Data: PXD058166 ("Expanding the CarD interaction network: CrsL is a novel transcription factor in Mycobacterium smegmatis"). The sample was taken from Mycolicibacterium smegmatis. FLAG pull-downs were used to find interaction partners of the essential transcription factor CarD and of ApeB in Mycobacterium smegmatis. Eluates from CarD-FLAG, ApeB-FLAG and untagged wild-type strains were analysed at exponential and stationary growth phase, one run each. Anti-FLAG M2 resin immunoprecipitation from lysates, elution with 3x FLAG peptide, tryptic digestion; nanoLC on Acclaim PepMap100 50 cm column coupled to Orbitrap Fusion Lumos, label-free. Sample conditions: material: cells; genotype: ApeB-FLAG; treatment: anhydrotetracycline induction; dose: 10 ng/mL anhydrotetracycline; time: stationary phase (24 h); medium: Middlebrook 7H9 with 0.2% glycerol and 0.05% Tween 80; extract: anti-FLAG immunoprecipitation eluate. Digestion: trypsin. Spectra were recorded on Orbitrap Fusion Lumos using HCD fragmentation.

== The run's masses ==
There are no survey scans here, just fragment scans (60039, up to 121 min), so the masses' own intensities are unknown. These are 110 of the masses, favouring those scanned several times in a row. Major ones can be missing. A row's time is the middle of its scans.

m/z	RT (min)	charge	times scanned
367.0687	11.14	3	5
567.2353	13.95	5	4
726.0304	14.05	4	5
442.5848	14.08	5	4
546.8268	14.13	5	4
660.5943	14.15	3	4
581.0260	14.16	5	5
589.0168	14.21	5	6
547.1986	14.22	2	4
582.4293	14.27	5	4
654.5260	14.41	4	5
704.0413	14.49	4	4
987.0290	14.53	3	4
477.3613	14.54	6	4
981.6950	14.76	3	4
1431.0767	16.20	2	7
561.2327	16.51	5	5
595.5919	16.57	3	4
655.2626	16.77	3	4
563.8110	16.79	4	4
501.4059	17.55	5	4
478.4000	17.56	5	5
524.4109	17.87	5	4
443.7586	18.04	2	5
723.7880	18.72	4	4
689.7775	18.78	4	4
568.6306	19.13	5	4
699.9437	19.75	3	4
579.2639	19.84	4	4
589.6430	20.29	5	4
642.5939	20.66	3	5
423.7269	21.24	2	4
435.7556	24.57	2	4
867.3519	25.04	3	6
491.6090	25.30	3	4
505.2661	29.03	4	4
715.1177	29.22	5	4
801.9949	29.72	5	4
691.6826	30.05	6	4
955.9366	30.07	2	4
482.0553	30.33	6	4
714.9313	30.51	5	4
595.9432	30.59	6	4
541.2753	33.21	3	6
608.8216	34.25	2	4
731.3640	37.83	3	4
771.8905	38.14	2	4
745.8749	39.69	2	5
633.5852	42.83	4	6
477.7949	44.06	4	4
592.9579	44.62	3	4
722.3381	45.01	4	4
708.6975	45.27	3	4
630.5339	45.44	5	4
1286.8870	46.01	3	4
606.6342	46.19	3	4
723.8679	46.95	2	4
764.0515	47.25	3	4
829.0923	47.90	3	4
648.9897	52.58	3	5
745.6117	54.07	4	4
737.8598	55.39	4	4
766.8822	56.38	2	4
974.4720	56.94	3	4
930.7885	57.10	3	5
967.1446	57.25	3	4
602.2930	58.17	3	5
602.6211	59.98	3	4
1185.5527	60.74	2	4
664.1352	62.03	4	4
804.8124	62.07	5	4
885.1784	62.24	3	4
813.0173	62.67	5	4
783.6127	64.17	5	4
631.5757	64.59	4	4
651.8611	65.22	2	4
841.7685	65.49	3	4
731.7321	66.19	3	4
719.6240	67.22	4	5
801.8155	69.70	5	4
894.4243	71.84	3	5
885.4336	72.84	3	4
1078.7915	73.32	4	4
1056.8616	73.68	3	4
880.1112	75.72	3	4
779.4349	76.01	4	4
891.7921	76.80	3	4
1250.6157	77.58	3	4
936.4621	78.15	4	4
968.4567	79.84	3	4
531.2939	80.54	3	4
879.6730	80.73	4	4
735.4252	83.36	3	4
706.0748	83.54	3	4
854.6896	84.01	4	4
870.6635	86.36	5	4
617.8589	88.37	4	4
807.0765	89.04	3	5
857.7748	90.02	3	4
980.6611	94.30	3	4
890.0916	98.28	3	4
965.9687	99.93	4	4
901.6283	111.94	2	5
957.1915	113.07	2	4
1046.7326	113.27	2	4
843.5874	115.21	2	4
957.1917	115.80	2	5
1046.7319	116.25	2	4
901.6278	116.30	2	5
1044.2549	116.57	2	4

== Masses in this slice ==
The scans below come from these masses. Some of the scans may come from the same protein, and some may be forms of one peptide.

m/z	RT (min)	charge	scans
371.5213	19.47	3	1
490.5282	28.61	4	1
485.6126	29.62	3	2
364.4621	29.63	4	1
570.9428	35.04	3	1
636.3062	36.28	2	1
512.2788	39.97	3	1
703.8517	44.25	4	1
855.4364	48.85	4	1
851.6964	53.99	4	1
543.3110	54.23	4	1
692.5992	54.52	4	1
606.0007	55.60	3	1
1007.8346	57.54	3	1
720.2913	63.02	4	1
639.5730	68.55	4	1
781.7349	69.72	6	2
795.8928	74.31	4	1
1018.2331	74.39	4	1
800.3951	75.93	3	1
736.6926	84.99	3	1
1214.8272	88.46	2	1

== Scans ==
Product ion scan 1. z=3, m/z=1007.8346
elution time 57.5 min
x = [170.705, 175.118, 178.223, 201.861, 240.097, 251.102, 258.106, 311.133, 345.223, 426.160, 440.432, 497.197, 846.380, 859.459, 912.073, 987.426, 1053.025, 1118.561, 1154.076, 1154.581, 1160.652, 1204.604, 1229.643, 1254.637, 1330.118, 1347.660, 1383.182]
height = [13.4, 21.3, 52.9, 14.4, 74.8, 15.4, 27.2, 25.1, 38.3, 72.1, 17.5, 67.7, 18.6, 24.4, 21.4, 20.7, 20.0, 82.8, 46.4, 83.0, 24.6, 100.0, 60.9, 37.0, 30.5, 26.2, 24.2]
Peptide matches:
  EQADAVTAGGQVAESAGHIGELAGQITDAVR, 0.90
From: Uncharacterized protein (MSMEG_6228, A0R5K9)
Ions assigned: 175.118: y1 | 240.097: b2-H2O | 258.106: b2 | 311.133: b3-H2O | 345.223: y3 | 426.160: b4-H2O | 497.197: b5-H2O | 859.459: y8 | 1053.025: y21-NH3++ | 1118.561: y23++ | 1154.076: y24++ | 1154.581: y24++ iso1 | 1204.604: y25++ | 1229.643: y12 | 1330.118: b28-H2O++

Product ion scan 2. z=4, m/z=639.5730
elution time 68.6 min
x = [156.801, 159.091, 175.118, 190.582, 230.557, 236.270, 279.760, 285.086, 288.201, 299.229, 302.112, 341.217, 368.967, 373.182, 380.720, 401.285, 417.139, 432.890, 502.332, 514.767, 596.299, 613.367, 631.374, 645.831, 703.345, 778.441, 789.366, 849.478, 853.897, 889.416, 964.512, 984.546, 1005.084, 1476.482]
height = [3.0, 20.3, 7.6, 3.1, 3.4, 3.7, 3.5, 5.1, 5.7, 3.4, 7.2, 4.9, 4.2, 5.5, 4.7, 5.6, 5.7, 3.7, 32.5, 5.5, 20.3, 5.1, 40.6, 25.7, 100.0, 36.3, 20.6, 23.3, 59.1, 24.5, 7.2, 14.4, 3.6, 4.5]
Peptide matches:
  RTDRLPMSAYVDWDAFETLLR, 0.99
From: NAD(P)H nitroreductase acg (MSMEI_5108, I7G751)
Ions assigned: 159.091: immonium W | 175.118: y1 | 288.201: y2 | 302.112: internal-DW | 373.182: b3 | 380.720: y6-H2O++ | 401.285: y3 | 417.139: internal-DWD | 502.332: y4 | 514.767: b9++ | 596.299: b10++ | 613.367: y5-H2O | 631.374: y5 | 645.831: b11++ | 703.345: b12++ | 778.441: y6 | 849.478: y7 | 853.897: b14++ | 889.416: b15++ | 964.512: y8

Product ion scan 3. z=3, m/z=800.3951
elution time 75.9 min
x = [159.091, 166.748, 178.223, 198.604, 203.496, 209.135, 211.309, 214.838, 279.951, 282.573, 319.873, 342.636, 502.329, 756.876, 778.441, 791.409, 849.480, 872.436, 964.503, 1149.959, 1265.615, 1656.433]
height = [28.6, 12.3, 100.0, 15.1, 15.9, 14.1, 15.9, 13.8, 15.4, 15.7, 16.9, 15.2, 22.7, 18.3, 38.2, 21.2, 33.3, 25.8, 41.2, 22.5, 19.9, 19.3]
Against scan 2, the neutral mass is about 156.10 Da lighter. Shared peaks include scan 2's y4, y6, y7 and y8.
Peptide matches:
  TDRLPMSAYVDWDAFETLLR, 0.90
From: NAD(P)H nitroreductase acg (MSMEI_5108, I7G751)
Ions assigned: 159.091: immonium W | 502.329: y4 | 778.441: y6 | 849.480: y7 | 872.436: b8 | 964.503: y8 | 1265.615: y10

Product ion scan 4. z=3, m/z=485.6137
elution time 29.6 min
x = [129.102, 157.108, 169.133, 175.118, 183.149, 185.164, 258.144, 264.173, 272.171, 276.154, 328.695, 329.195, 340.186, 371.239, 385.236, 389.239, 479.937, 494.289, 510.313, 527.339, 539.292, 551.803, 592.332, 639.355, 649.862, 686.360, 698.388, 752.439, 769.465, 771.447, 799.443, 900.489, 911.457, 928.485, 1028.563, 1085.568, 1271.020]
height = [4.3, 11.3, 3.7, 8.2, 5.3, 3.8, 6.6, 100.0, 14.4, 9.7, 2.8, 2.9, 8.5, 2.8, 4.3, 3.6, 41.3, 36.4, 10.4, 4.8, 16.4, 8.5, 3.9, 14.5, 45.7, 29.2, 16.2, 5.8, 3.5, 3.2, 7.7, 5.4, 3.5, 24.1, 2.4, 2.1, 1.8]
Peptide matches:
  RPVDAFLEVRPR, 0.99
From: NAD(P)H nitroreductase acg (MSMEI_5108, I7G751)
Ions assigned: 157.108: y1-H2O | 175.118: y1 | 264.173: y4++ | 272.171: y2 | 328.695: y5++ | 385.236: y6++ | 479.937: precursor-NH3+++ | 494.289: y8++ | 510.313: y4-NH3 | 527.339: y4 | 539.292: b5 | 551.803: y9++ | 592.332: b10++ | 639.355: y5-NH3 | 649.862: y11++ | 686.360: b6 | 752.439: y6-NH3 | 769.465: y6 | 771.447: a7 | 799.443: b7 | 900.489: a8 | 911.457: b8-NH3 | 928.485: b8 | 1085.568: y9-NH3

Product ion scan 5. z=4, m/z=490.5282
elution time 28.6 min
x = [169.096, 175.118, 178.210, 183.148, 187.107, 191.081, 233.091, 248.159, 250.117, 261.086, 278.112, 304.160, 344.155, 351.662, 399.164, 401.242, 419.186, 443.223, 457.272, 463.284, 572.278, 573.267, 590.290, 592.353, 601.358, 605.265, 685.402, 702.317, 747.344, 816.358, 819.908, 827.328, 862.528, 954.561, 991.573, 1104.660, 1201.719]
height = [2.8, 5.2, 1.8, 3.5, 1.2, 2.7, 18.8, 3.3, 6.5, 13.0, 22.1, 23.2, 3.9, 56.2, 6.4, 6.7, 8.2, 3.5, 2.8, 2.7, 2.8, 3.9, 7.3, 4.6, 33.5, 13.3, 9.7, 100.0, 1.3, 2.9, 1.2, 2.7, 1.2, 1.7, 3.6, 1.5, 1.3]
Peptide matches:
  VNSAAFPAPIEK(cam)TISKTK, 0.35
Ions assigned: 248.159: y2 | 344.155: internal-NSAA | 401.242: y10+++ | 443.223: b5 | 457.272: y12+++ | 463.284: y4 | 572.278: b6-H2O | 573.267: b6-NH3 | 590.290: b6 | 592.353: y10-H2O++ | 601.358: y10++ | 685.402: y12++ | 862.528: y7 | 991.573: y8 | 1104.660: y9 | 1201.719: y10

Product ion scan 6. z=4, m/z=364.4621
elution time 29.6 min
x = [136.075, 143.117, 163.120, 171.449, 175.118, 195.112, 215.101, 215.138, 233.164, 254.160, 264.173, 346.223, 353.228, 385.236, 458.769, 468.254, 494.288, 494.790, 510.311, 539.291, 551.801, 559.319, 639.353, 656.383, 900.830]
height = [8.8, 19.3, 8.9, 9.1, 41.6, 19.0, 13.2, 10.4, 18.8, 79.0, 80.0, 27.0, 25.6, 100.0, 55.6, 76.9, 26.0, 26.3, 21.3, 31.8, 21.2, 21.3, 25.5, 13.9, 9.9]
The same neutral mass as scan 4, in a different charge state and at about the same time. The peaks in common include that scan's b5, y1, y4++, y6++, y8++ and y9++.
Peptide matches:
  RPVDAFLEVRPR, 0.98
From: NAD(P)H nitroreductase acg (MSMEI_5108, I7G751)
Ions assigned: 175.118: y1 | 215.101: internal-VD | 254.160: b2 | 264.173: y4++ | 353.228: b3 | 385.236: y6++ | 458.769: y7++ | 468.254: b4 | 494.288: y8++ | 494.790: y8++ iso1 | 510.311: y4-NH3 | 539.291: b5 | 551.801: y9++ | 639.353: y5-NH3 | 656.383: y5

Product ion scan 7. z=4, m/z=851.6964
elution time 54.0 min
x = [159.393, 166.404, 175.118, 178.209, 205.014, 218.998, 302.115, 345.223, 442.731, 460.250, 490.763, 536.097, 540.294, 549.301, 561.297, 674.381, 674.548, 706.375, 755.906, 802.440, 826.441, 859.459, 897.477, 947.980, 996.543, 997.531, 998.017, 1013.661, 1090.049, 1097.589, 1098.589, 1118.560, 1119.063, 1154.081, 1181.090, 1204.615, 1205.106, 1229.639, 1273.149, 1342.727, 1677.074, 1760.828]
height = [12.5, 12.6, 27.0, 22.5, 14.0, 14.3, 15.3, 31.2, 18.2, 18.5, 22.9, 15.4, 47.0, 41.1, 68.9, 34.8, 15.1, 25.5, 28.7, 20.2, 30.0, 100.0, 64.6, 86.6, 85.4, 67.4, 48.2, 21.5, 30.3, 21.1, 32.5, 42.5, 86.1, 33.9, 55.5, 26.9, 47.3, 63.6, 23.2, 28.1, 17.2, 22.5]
Against scan 1, this peptide measures about 382.27 Da heavier. The peaks in common include scan 1's y1, y3, y8, y12, y23++, y24++ and y25++.
Peptide matches:
  LIREQADAVTAGGQVAESAGHIGELAGQITDAVR, 0.99
From: Uncharacterized protein (MSMEG_6228, A0R5K9)
Ions assigned: 175.118: y1 | 345.223: y3 | 460.250: y4 | 540.294: b10-H2O++ | 549.301: b10++ | 561.297: y5 | 674.381: y6 | 802.440: y7 | 826.441: b7 | 859.459: y8 | 897.477: b8 | 947.980: y19++ | 996.543: b9 | 1090.049: y22++ | 1097.589: b10 | 1118.560: y23++ | 1119.063: y23++ iso1 | 1154.081: y24++ | 1181.090: b24++ | 1204.615: y25++ | 1229.639: y12 | 1273.149: b26++ | 1342.727: y13

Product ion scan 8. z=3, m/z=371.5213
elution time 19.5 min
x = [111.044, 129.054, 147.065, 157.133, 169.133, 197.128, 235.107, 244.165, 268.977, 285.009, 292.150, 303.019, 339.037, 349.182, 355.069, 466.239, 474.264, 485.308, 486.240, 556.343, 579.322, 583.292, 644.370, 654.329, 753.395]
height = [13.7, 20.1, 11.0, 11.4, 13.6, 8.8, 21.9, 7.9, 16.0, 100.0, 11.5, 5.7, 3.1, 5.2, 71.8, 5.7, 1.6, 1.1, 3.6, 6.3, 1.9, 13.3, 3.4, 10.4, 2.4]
Peptide matches:
  DFPVAPHSSR, 0.99
From: NAD(P)H nitroreductase acg (MSMEI_5108, I7G751)
Ions assigned: 235.107: a2 | 292.150: y5++ | 349.182: y3 | 486.240: y4 | 583.292: y5 | 654.329: y6 | 753.395: y7

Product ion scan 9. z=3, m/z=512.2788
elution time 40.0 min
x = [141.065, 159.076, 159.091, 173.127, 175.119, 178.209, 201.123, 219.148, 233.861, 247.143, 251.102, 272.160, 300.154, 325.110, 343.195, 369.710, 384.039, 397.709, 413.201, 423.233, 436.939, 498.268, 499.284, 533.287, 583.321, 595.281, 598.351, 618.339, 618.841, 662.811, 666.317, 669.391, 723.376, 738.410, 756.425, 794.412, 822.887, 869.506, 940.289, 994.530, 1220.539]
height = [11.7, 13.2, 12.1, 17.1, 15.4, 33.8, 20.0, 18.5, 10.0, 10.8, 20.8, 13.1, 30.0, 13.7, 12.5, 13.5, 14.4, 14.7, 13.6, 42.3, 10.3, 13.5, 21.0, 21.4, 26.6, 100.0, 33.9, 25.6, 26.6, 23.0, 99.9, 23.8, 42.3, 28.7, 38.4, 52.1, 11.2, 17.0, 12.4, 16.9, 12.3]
Peptide matches:
  KADLAVASLAGDTFR, 0.99
From: DUF8174 domain-containing protein (MSMEG_4271, A0R060)
Ions assigned: 141.065: internal-AS-H2O | 159.076: internal-AS | 173.127: internal-SL-CO | 175.119: y1 | 201.123: internal-SL | 272.160: internal-ASL | 300.154: internal-ADL | 343.195: internal-ASLA | 369.710: b8-H2O++ | 423.233: y3 | 499.284: b5 | 595.281: y5 | 598.351: b6 | 666.317: y6 | 669.391: b7 | 738.410: b8-H2O | 756.425: b8 | 869.506: b9

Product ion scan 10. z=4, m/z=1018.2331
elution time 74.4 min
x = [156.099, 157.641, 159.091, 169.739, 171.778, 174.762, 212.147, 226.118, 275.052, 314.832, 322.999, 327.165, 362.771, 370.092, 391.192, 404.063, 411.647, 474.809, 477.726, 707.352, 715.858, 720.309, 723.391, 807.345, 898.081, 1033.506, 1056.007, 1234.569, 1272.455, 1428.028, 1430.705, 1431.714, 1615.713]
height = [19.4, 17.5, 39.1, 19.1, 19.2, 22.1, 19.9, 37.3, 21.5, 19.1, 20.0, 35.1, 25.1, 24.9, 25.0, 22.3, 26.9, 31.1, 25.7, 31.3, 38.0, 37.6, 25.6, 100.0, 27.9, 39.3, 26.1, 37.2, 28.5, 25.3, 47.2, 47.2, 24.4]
Peptide matches:
  LYDAAYHSELAWWTTPFATEDGIPQTALISAEESER as its M+1 isotope, 0.60
From: NAD(P)H nitroreductase acg (MSMEI_5108, I7G751), if the peptide is right
Ions assigned: 159.091: immonium W | 327.165: internal-PQT | 391.192: y3 | 715.858: y13++ | 720.309: y6 | 807.345: y7 | 1033.506: y9 | 1234.569: b11 | 1430.705: y13 | 1431.714: y13 iso1

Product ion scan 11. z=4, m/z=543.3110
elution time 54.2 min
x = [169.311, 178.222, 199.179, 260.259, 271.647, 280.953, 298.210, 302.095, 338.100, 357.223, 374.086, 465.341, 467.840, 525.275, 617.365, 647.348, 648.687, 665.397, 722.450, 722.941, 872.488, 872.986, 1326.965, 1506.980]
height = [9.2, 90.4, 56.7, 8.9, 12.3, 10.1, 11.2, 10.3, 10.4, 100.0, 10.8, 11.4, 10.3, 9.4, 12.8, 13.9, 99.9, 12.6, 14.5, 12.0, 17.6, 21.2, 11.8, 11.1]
Peptide matches:
  LIAEDGELKLFLDPSRVVR, 0.90
From: NAD(P)H nitroreductase acg (MSMEI_5108, I7G751)
Ions assigned: 199.179: a2 | 298.210: b3 | 302.095: internal-EDG | 357.223: y6++ | 648.687: y17+++ | 665.397: y11++ | 872.488: y15++ | 872.986: y15++ iso1

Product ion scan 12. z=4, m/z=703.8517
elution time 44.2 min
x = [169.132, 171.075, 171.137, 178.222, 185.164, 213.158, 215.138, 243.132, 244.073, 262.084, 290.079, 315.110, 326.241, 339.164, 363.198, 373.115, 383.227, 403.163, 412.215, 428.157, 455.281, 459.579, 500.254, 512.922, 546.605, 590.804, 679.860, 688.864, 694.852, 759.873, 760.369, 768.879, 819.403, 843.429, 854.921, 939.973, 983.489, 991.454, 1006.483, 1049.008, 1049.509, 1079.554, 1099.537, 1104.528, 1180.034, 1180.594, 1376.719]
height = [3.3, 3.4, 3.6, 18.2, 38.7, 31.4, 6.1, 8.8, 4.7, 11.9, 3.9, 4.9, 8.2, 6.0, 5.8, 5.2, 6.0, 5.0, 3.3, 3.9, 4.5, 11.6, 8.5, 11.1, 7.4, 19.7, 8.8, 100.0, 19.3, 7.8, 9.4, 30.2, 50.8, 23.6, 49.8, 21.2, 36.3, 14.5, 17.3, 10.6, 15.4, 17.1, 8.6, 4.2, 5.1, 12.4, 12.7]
Peptide matches:
  VLLEC(cam)TMSGLATC(cam)PVTHVTELHTSR, 0.99
From: NAD(P)H nitroreductase acg (MSMEI_5108, I7G751)
Ions assigned: 185.164: a2 | 213.158: b2 | 215.138: internal-LE-CO | 243.132: internal-LE | 244.073: internal-C(cam)T-H2O | 262.084: internal-C(cam)T | 290.079: internal-EC(cam) | 326.241: b3 | 363.198: y3 | 403.163: internal-LEC(cam) | 455.281: b4 | 459.579: y12+++ | 500.254: y4 | 512.922: y13+++ | 546.605: y14+++ | 590.804: y10++ | 679.860: y12-H2O++ | 688.864: y12++ | 759.873: y13-H2O++ | 760.369: y13-NH3++ | 768.879: y13++ | 819.403: y14++ | 843.429: y7 | 854.921: y15++ | 939.973: y17++ | 983.489: y18++ | 991.454: b9 | 1049.008: y19++ | 1049.509: y19++ iso1 | 1079.554: y9 | 1099.537: y20++ | 1104.528: b10 | 1180.594: y10 | 1376.719: y12

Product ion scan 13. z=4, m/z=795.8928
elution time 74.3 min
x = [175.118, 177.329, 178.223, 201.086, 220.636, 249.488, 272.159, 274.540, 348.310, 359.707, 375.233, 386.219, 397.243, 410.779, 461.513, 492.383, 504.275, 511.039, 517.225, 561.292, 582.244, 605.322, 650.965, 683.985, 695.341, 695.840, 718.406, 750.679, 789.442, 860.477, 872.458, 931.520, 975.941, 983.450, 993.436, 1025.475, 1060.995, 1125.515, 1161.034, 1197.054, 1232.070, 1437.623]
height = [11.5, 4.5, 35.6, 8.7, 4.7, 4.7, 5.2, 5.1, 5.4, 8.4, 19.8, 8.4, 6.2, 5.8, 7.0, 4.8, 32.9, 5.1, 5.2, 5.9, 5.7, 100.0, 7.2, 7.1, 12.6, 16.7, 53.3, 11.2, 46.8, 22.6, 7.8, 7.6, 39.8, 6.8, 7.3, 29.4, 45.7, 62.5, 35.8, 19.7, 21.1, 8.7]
Peptide matches:
  LGDGPVHMDTLGEDVREEVAEAAALTESLR, 0.90
From: NAD(P)H nitroreductase acg (MSMEI_5108, I7G751)
Ions assigned: 175.118: y1 | 201.086: internal-AE | 272.159: internal-TLG | 359.707: y6++ | 375.233: y3 | 386.219: y7-H2O++ | 504.275: y4 | 605.322: y5 | 650.965: b18+++ | 683.985: b19+++ | 718.406: y6 | 750.679: b21+++ | 789.442: y7 | 860.477: y8 | 872.458: y16++ | 931.520: y9 | 975.941: b18++ | 1025.475: b19++ | 1060.995: b20++ | 1125.515: b21++ | 1161.034: b22++ | 1232.070: b24++ | 1437.623: b14

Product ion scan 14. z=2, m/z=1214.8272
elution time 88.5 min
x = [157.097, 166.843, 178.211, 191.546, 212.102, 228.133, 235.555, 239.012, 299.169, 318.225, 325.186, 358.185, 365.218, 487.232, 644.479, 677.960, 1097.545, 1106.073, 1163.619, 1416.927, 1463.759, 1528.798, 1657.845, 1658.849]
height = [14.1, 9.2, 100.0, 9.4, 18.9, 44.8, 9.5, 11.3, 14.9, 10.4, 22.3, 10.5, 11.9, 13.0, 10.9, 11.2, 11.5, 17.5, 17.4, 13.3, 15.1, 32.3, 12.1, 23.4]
Peptide matches: unknown

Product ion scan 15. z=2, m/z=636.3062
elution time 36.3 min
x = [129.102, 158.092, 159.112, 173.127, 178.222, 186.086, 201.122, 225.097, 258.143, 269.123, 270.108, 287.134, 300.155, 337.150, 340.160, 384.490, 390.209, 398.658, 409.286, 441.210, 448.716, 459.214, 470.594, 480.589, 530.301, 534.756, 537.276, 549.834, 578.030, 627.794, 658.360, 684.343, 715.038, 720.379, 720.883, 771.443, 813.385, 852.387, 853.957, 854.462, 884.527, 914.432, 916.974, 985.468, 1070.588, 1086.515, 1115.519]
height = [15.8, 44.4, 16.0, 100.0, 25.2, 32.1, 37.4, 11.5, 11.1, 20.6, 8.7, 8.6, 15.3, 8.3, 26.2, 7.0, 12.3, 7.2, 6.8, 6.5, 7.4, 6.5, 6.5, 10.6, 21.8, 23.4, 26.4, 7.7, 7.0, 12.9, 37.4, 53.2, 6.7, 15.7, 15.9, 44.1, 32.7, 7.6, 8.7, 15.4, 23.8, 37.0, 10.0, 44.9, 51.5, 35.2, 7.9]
Peptide matches:
  NATATEFFTGGR, 0.99
From: Na+/solute symporter (MSMEG_5166, A0R2M4)
Ions assigned: 158.092: a2 | 186.086: b2 | 269.123: b3-H2O | 270.108: b3-NH3 | 287.134: b3 | 340.160: b4-H2O | 390.209: y4 | 441.210: b5-H2O | 448.716: y8-H2O++ | 459.214: b5 | 534.756: y10-H2O++ | 537.276: y5 | 684.343: y6 | 813.385: y7 | 914.432: y8 | 985.468: y9 | 1086.515: y10
Probably co-isolated: TVGELIQNQIR [z=2] - 201.122: b2 | 258.143: b3 | 530.301: y4 | 658.360: y5 | 771.443: y6 | 884.527: y7 | 1070.588: y9

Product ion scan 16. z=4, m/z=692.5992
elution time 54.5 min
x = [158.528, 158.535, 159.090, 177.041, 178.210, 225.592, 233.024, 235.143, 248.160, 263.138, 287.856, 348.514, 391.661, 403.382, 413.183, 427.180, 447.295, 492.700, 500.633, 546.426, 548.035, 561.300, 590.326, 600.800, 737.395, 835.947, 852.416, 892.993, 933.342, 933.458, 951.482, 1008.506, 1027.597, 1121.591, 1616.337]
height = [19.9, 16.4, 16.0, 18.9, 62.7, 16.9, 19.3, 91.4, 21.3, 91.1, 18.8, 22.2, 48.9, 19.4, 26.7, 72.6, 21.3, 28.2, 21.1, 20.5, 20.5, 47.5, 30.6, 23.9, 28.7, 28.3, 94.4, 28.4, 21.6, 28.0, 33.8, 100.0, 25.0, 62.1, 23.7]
Peptide matches:
  SDDRGNHAMLGTQYYDELKVLLTK, 0.60
From: Uncharacterized protein (MSMEG_6228, A0R5K9), if the peptide is right
Ions assigned: 248.160: y2 | 391.661: b7++ | 427.180: b8++ | 492.700: b9++ | 835.947: y14++

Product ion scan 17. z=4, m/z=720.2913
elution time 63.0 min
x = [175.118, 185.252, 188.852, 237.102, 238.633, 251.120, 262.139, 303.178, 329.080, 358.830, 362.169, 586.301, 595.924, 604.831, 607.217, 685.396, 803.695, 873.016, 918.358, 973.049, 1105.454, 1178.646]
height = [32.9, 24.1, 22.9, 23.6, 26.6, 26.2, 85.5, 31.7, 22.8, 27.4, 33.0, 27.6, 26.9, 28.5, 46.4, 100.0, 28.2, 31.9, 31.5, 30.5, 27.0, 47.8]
Peptide matches: no peptide assigned

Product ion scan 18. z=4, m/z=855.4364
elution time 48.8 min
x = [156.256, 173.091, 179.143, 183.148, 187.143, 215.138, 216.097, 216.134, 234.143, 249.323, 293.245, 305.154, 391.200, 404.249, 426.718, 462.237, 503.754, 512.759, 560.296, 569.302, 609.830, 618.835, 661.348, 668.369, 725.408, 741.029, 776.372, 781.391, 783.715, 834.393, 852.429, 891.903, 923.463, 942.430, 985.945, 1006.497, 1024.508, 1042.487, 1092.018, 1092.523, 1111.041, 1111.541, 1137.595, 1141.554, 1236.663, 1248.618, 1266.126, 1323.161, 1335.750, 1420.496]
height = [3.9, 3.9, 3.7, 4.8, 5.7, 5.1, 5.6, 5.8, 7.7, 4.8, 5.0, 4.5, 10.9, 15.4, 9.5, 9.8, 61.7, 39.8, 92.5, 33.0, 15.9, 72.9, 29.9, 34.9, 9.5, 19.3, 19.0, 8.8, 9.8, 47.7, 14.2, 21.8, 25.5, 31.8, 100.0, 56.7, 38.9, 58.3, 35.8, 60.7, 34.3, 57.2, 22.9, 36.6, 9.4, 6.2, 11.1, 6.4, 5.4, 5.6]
Peptide matches:
  RPALNNDAATIVVLSTDGYSREDALDAGEGLSK, 0.90
From: NAD(P)H nitroreductase acg (MSMEI_5108, I7G751)
Ions assigned: 173.091: internal-AT | 187.143: internal-TI-CO | 215.138: internal-TI | 216.134: y2-H2O | 234.143: y2 | 391.200: b7++ | 404.249: y4 | 426.718: b8++ | 462.237: b9++ | 503.754: b10-H2O++ | 512.759: b10++ | 560.296: b11-H2O++ | 569.302: b11++ | 609.830: b12-H2O++ | 618.835: b12++ | 661.348: y7 | 668.369: b13++ | 776.372: y8 | 781.391: b7 | 834.393: y16++ | 852.429: b8 | 891.903: y17++ | 923.463: b9 | 942.430: y18++ | 985.945: y19++ | 1006.497: b10-H2O | 1024.508: b10 | 1042.487: y20++ | 1092.018: y21++ | 1092.523: y21++ iso1 | 1137.595: b11 | 1141.554: y22++ | 1236.663: b12 | 1248.618: y24++

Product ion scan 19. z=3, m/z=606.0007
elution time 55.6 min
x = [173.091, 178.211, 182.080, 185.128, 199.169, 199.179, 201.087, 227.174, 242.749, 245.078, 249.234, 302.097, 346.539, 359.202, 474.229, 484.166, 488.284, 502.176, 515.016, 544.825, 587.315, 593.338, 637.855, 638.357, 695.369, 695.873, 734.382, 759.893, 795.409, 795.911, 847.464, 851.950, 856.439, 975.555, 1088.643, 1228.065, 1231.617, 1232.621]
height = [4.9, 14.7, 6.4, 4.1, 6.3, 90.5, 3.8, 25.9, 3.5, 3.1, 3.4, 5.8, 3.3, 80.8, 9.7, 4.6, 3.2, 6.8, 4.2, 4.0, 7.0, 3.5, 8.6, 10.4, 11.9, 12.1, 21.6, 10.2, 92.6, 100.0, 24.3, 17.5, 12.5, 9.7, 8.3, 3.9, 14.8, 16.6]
Peptide matches:
  LIAEDGELKLFLDPSR, 0.99
From: NAD(P)H nitroreductase acg (MSMEI_5108, I7G751)
Ions assigned: 173.091: internal-AE-CO | 185.128: internal-IA | 199.179: a2 | 201.087: internal-AE | 227.174: b2 | 245.078: internal-ED | 302.097: internal-EDG | 359.202: y3 | 474.229: y4 | 488.284: y8++ | 544.825: y9++ | 587.315: y5 | 637.855: y11++ | 638.357: y11++ iso1 | 695.369: y12++ | 695.873: y12++ iso1 | 734.382: y6 | 759.893: y13++ | 795.409: y14++ | 795.911: y14++ iso1 | 847.464: y7 | 851.950: y15++ | 975.555: y8 | 1088.643: y9

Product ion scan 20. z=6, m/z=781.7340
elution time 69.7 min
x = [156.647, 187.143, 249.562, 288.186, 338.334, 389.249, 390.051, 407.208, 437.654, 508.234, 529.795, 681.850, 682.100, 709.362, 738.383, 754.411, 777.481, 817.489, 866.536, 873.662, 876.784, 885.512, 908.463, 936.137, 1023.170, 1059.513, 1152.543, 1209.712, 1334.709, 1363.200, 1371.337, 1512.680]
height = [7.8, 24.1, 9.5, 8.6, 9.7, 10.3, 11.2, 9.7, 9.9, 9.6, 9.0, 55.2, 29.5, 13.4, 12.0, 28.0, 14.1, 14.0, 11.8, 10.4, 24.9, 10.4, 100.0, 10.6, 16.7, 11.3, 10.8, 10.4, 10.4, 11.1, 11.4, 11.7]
Peptide matches: no reliable match

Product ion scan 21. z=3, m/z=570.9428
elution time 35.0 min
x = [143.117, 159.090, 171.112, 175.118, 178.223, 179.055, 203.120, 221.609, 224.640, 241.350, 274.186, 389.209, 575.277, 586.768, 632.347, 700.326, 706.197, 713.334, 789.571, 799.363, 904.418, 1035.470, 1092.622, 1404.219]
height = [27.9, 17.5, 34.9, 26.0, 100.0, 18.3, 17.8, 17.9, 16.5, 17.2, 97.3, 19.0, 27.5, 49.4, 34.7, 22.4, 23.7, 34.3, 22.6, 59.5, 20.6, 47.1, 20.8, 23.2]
Peptide matches:
  LGDGPVHMDTLGEDVR, 0.99
From: NAD(P)H nitroreductase acg (MSMEI_5108, I7G751)
Ions assigned: 143.117: a2 | 171.112: b2 | 175.118: y1 | 274.186: y2 | 389.209: y3 | 575.277: y5 | 586.768: y10++ | 713.334: y13++ | 799.363: y15++ | 1035.470: y9

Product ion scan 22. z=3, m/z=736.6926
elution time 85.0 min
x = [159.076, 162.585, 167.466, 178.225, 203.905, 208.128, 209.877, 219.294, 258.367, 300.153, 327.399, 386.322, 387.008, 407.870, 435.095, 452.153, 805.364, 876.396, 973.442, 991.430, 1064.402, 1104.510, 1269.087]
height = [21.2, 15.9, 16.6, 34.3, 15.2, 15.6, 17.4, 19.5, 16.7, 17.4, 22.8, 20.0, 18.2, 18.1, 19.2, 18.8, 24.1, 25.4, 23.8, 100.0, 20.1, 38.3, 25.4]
Peptide matches:
  DAIQEYLSALIDADDETVAR, 0.90
From: DUF8174 domain-containing protein (MSMEG_4271, A0R060)
Ions assigned: 159.076: a2 | 300.153: b3 | 805.364: y7 | 876.396: y8 | 991.430: y9 | 1104.510: y10

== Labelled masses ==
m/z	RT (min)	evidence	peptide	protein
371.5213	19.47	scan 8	DFPVAPHSSR	NAD(P)H nitroreductase acg (I7G751)
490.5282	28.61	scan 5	VNSAAFPAPIEK(cam)TISKTK (only a guess)	-
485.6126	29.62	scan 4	RPVDAFLEVRPR	NAD(P)H nitroreductase acg (I7G751)
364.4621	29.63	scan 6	RPVDAFLEVRPR	NAD(P)H nitroreductase acg (I7G751)
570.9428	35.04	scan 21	LGDGPVHMDTLGEDVR	NAD(P)H nitroreductase acg (I7G751)
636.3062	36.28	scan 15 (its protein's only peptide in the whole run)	NATATEFFTGGR	Na+/solute symporter (A0R2M4) (rests on one peptide)
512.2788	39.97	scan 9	KADLAVASLAGDTFR	DUF8174 domain-containing protein (A0R060)
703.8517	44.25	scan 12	VLLEC(cam)TMSGLATC(cam)PVTHVTELHTSR	NAD(P)H nitroreductase acg (I7G751)
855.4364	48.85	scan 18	RPALNNDAATIVVLSTDGYSREDALDAGEGLSK	NAD(P)H nitroreductase acg (I7G751)
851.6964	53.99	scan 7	LIREQADAVTAGGQVAESAGHIGELAGQITDAVR	Uncharacterized protein (A0R5K9)
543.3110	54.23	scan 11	LIAEDGELKLFLDPSRVVR	NAD(P)H nitroreductase acg (I7G751)
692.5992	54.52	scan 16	SDDRGNHAMLGTQYYDELKVLLTK (uncertain)	Uncharacterized protein (A0R5K9), if the peptide is right
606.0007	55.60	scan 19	LIAEDGELKLFLDPSR	NAD(P)H nitroreductase acg (I7G751)
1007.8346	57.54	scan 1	EQADAVTAGGQVAESAGHIGELAGQITDAVR	Uncharacterized protein (A0R5K9)
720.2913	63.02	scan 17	unassigned	-
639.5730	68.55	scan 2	RTDRLPMSAYVDWDAFETLLR	NAD(P)H nitroreductase acg (I7G751)
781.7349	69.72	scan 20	unassigned	-
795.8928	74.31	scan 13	LGDGPVHMDTLGEDVREEVAEAAALTESLR	NAD(P)H nitroreductase acg (I7G751)
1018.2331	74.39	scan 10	LYDAAYHSELAWWTTPFATEDGIPQTALISAEESER as its M+1 isotope (uncertain)	NAD(P)H nitroreductase acg (I7G751), if the peptide is right
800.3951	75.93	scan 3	TDRLPMSAYVDWDAFETLLR	NAD(P)H nitroreductase acg (I7G751)
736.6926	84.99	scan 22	DAIQEYLSALIDADDETVAR	DUF8174 domain-containing protein (A0R060)
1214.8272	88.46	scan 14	unassigned	-

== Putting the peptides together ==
- Scans 1 and 7: 2 peptides of Uncharacterized protein (MSMEG_6228, A0R5K9). These scans cover residues 164-197 of its 226 residues. Scan 16 may belong here too.
- Scans 2, 3, 4, 6, 8, 11, 12, 13, 18, 19 and 21: 10 peptides of NAD(P)H nitroreductase acg (MSMEI_5108, I7G751). These scans cover residues 32-50, 121-141, 144-173, 215-282 and 317-328 of its 329 residues. Scan 10 may belong here too.
- Scans 9 and 22: 2 peptides of DUF8174 domain-containing protein (MSMEG_4271, A0R060). These scans cover residues 93-112 and 126-140 of its 217 residues.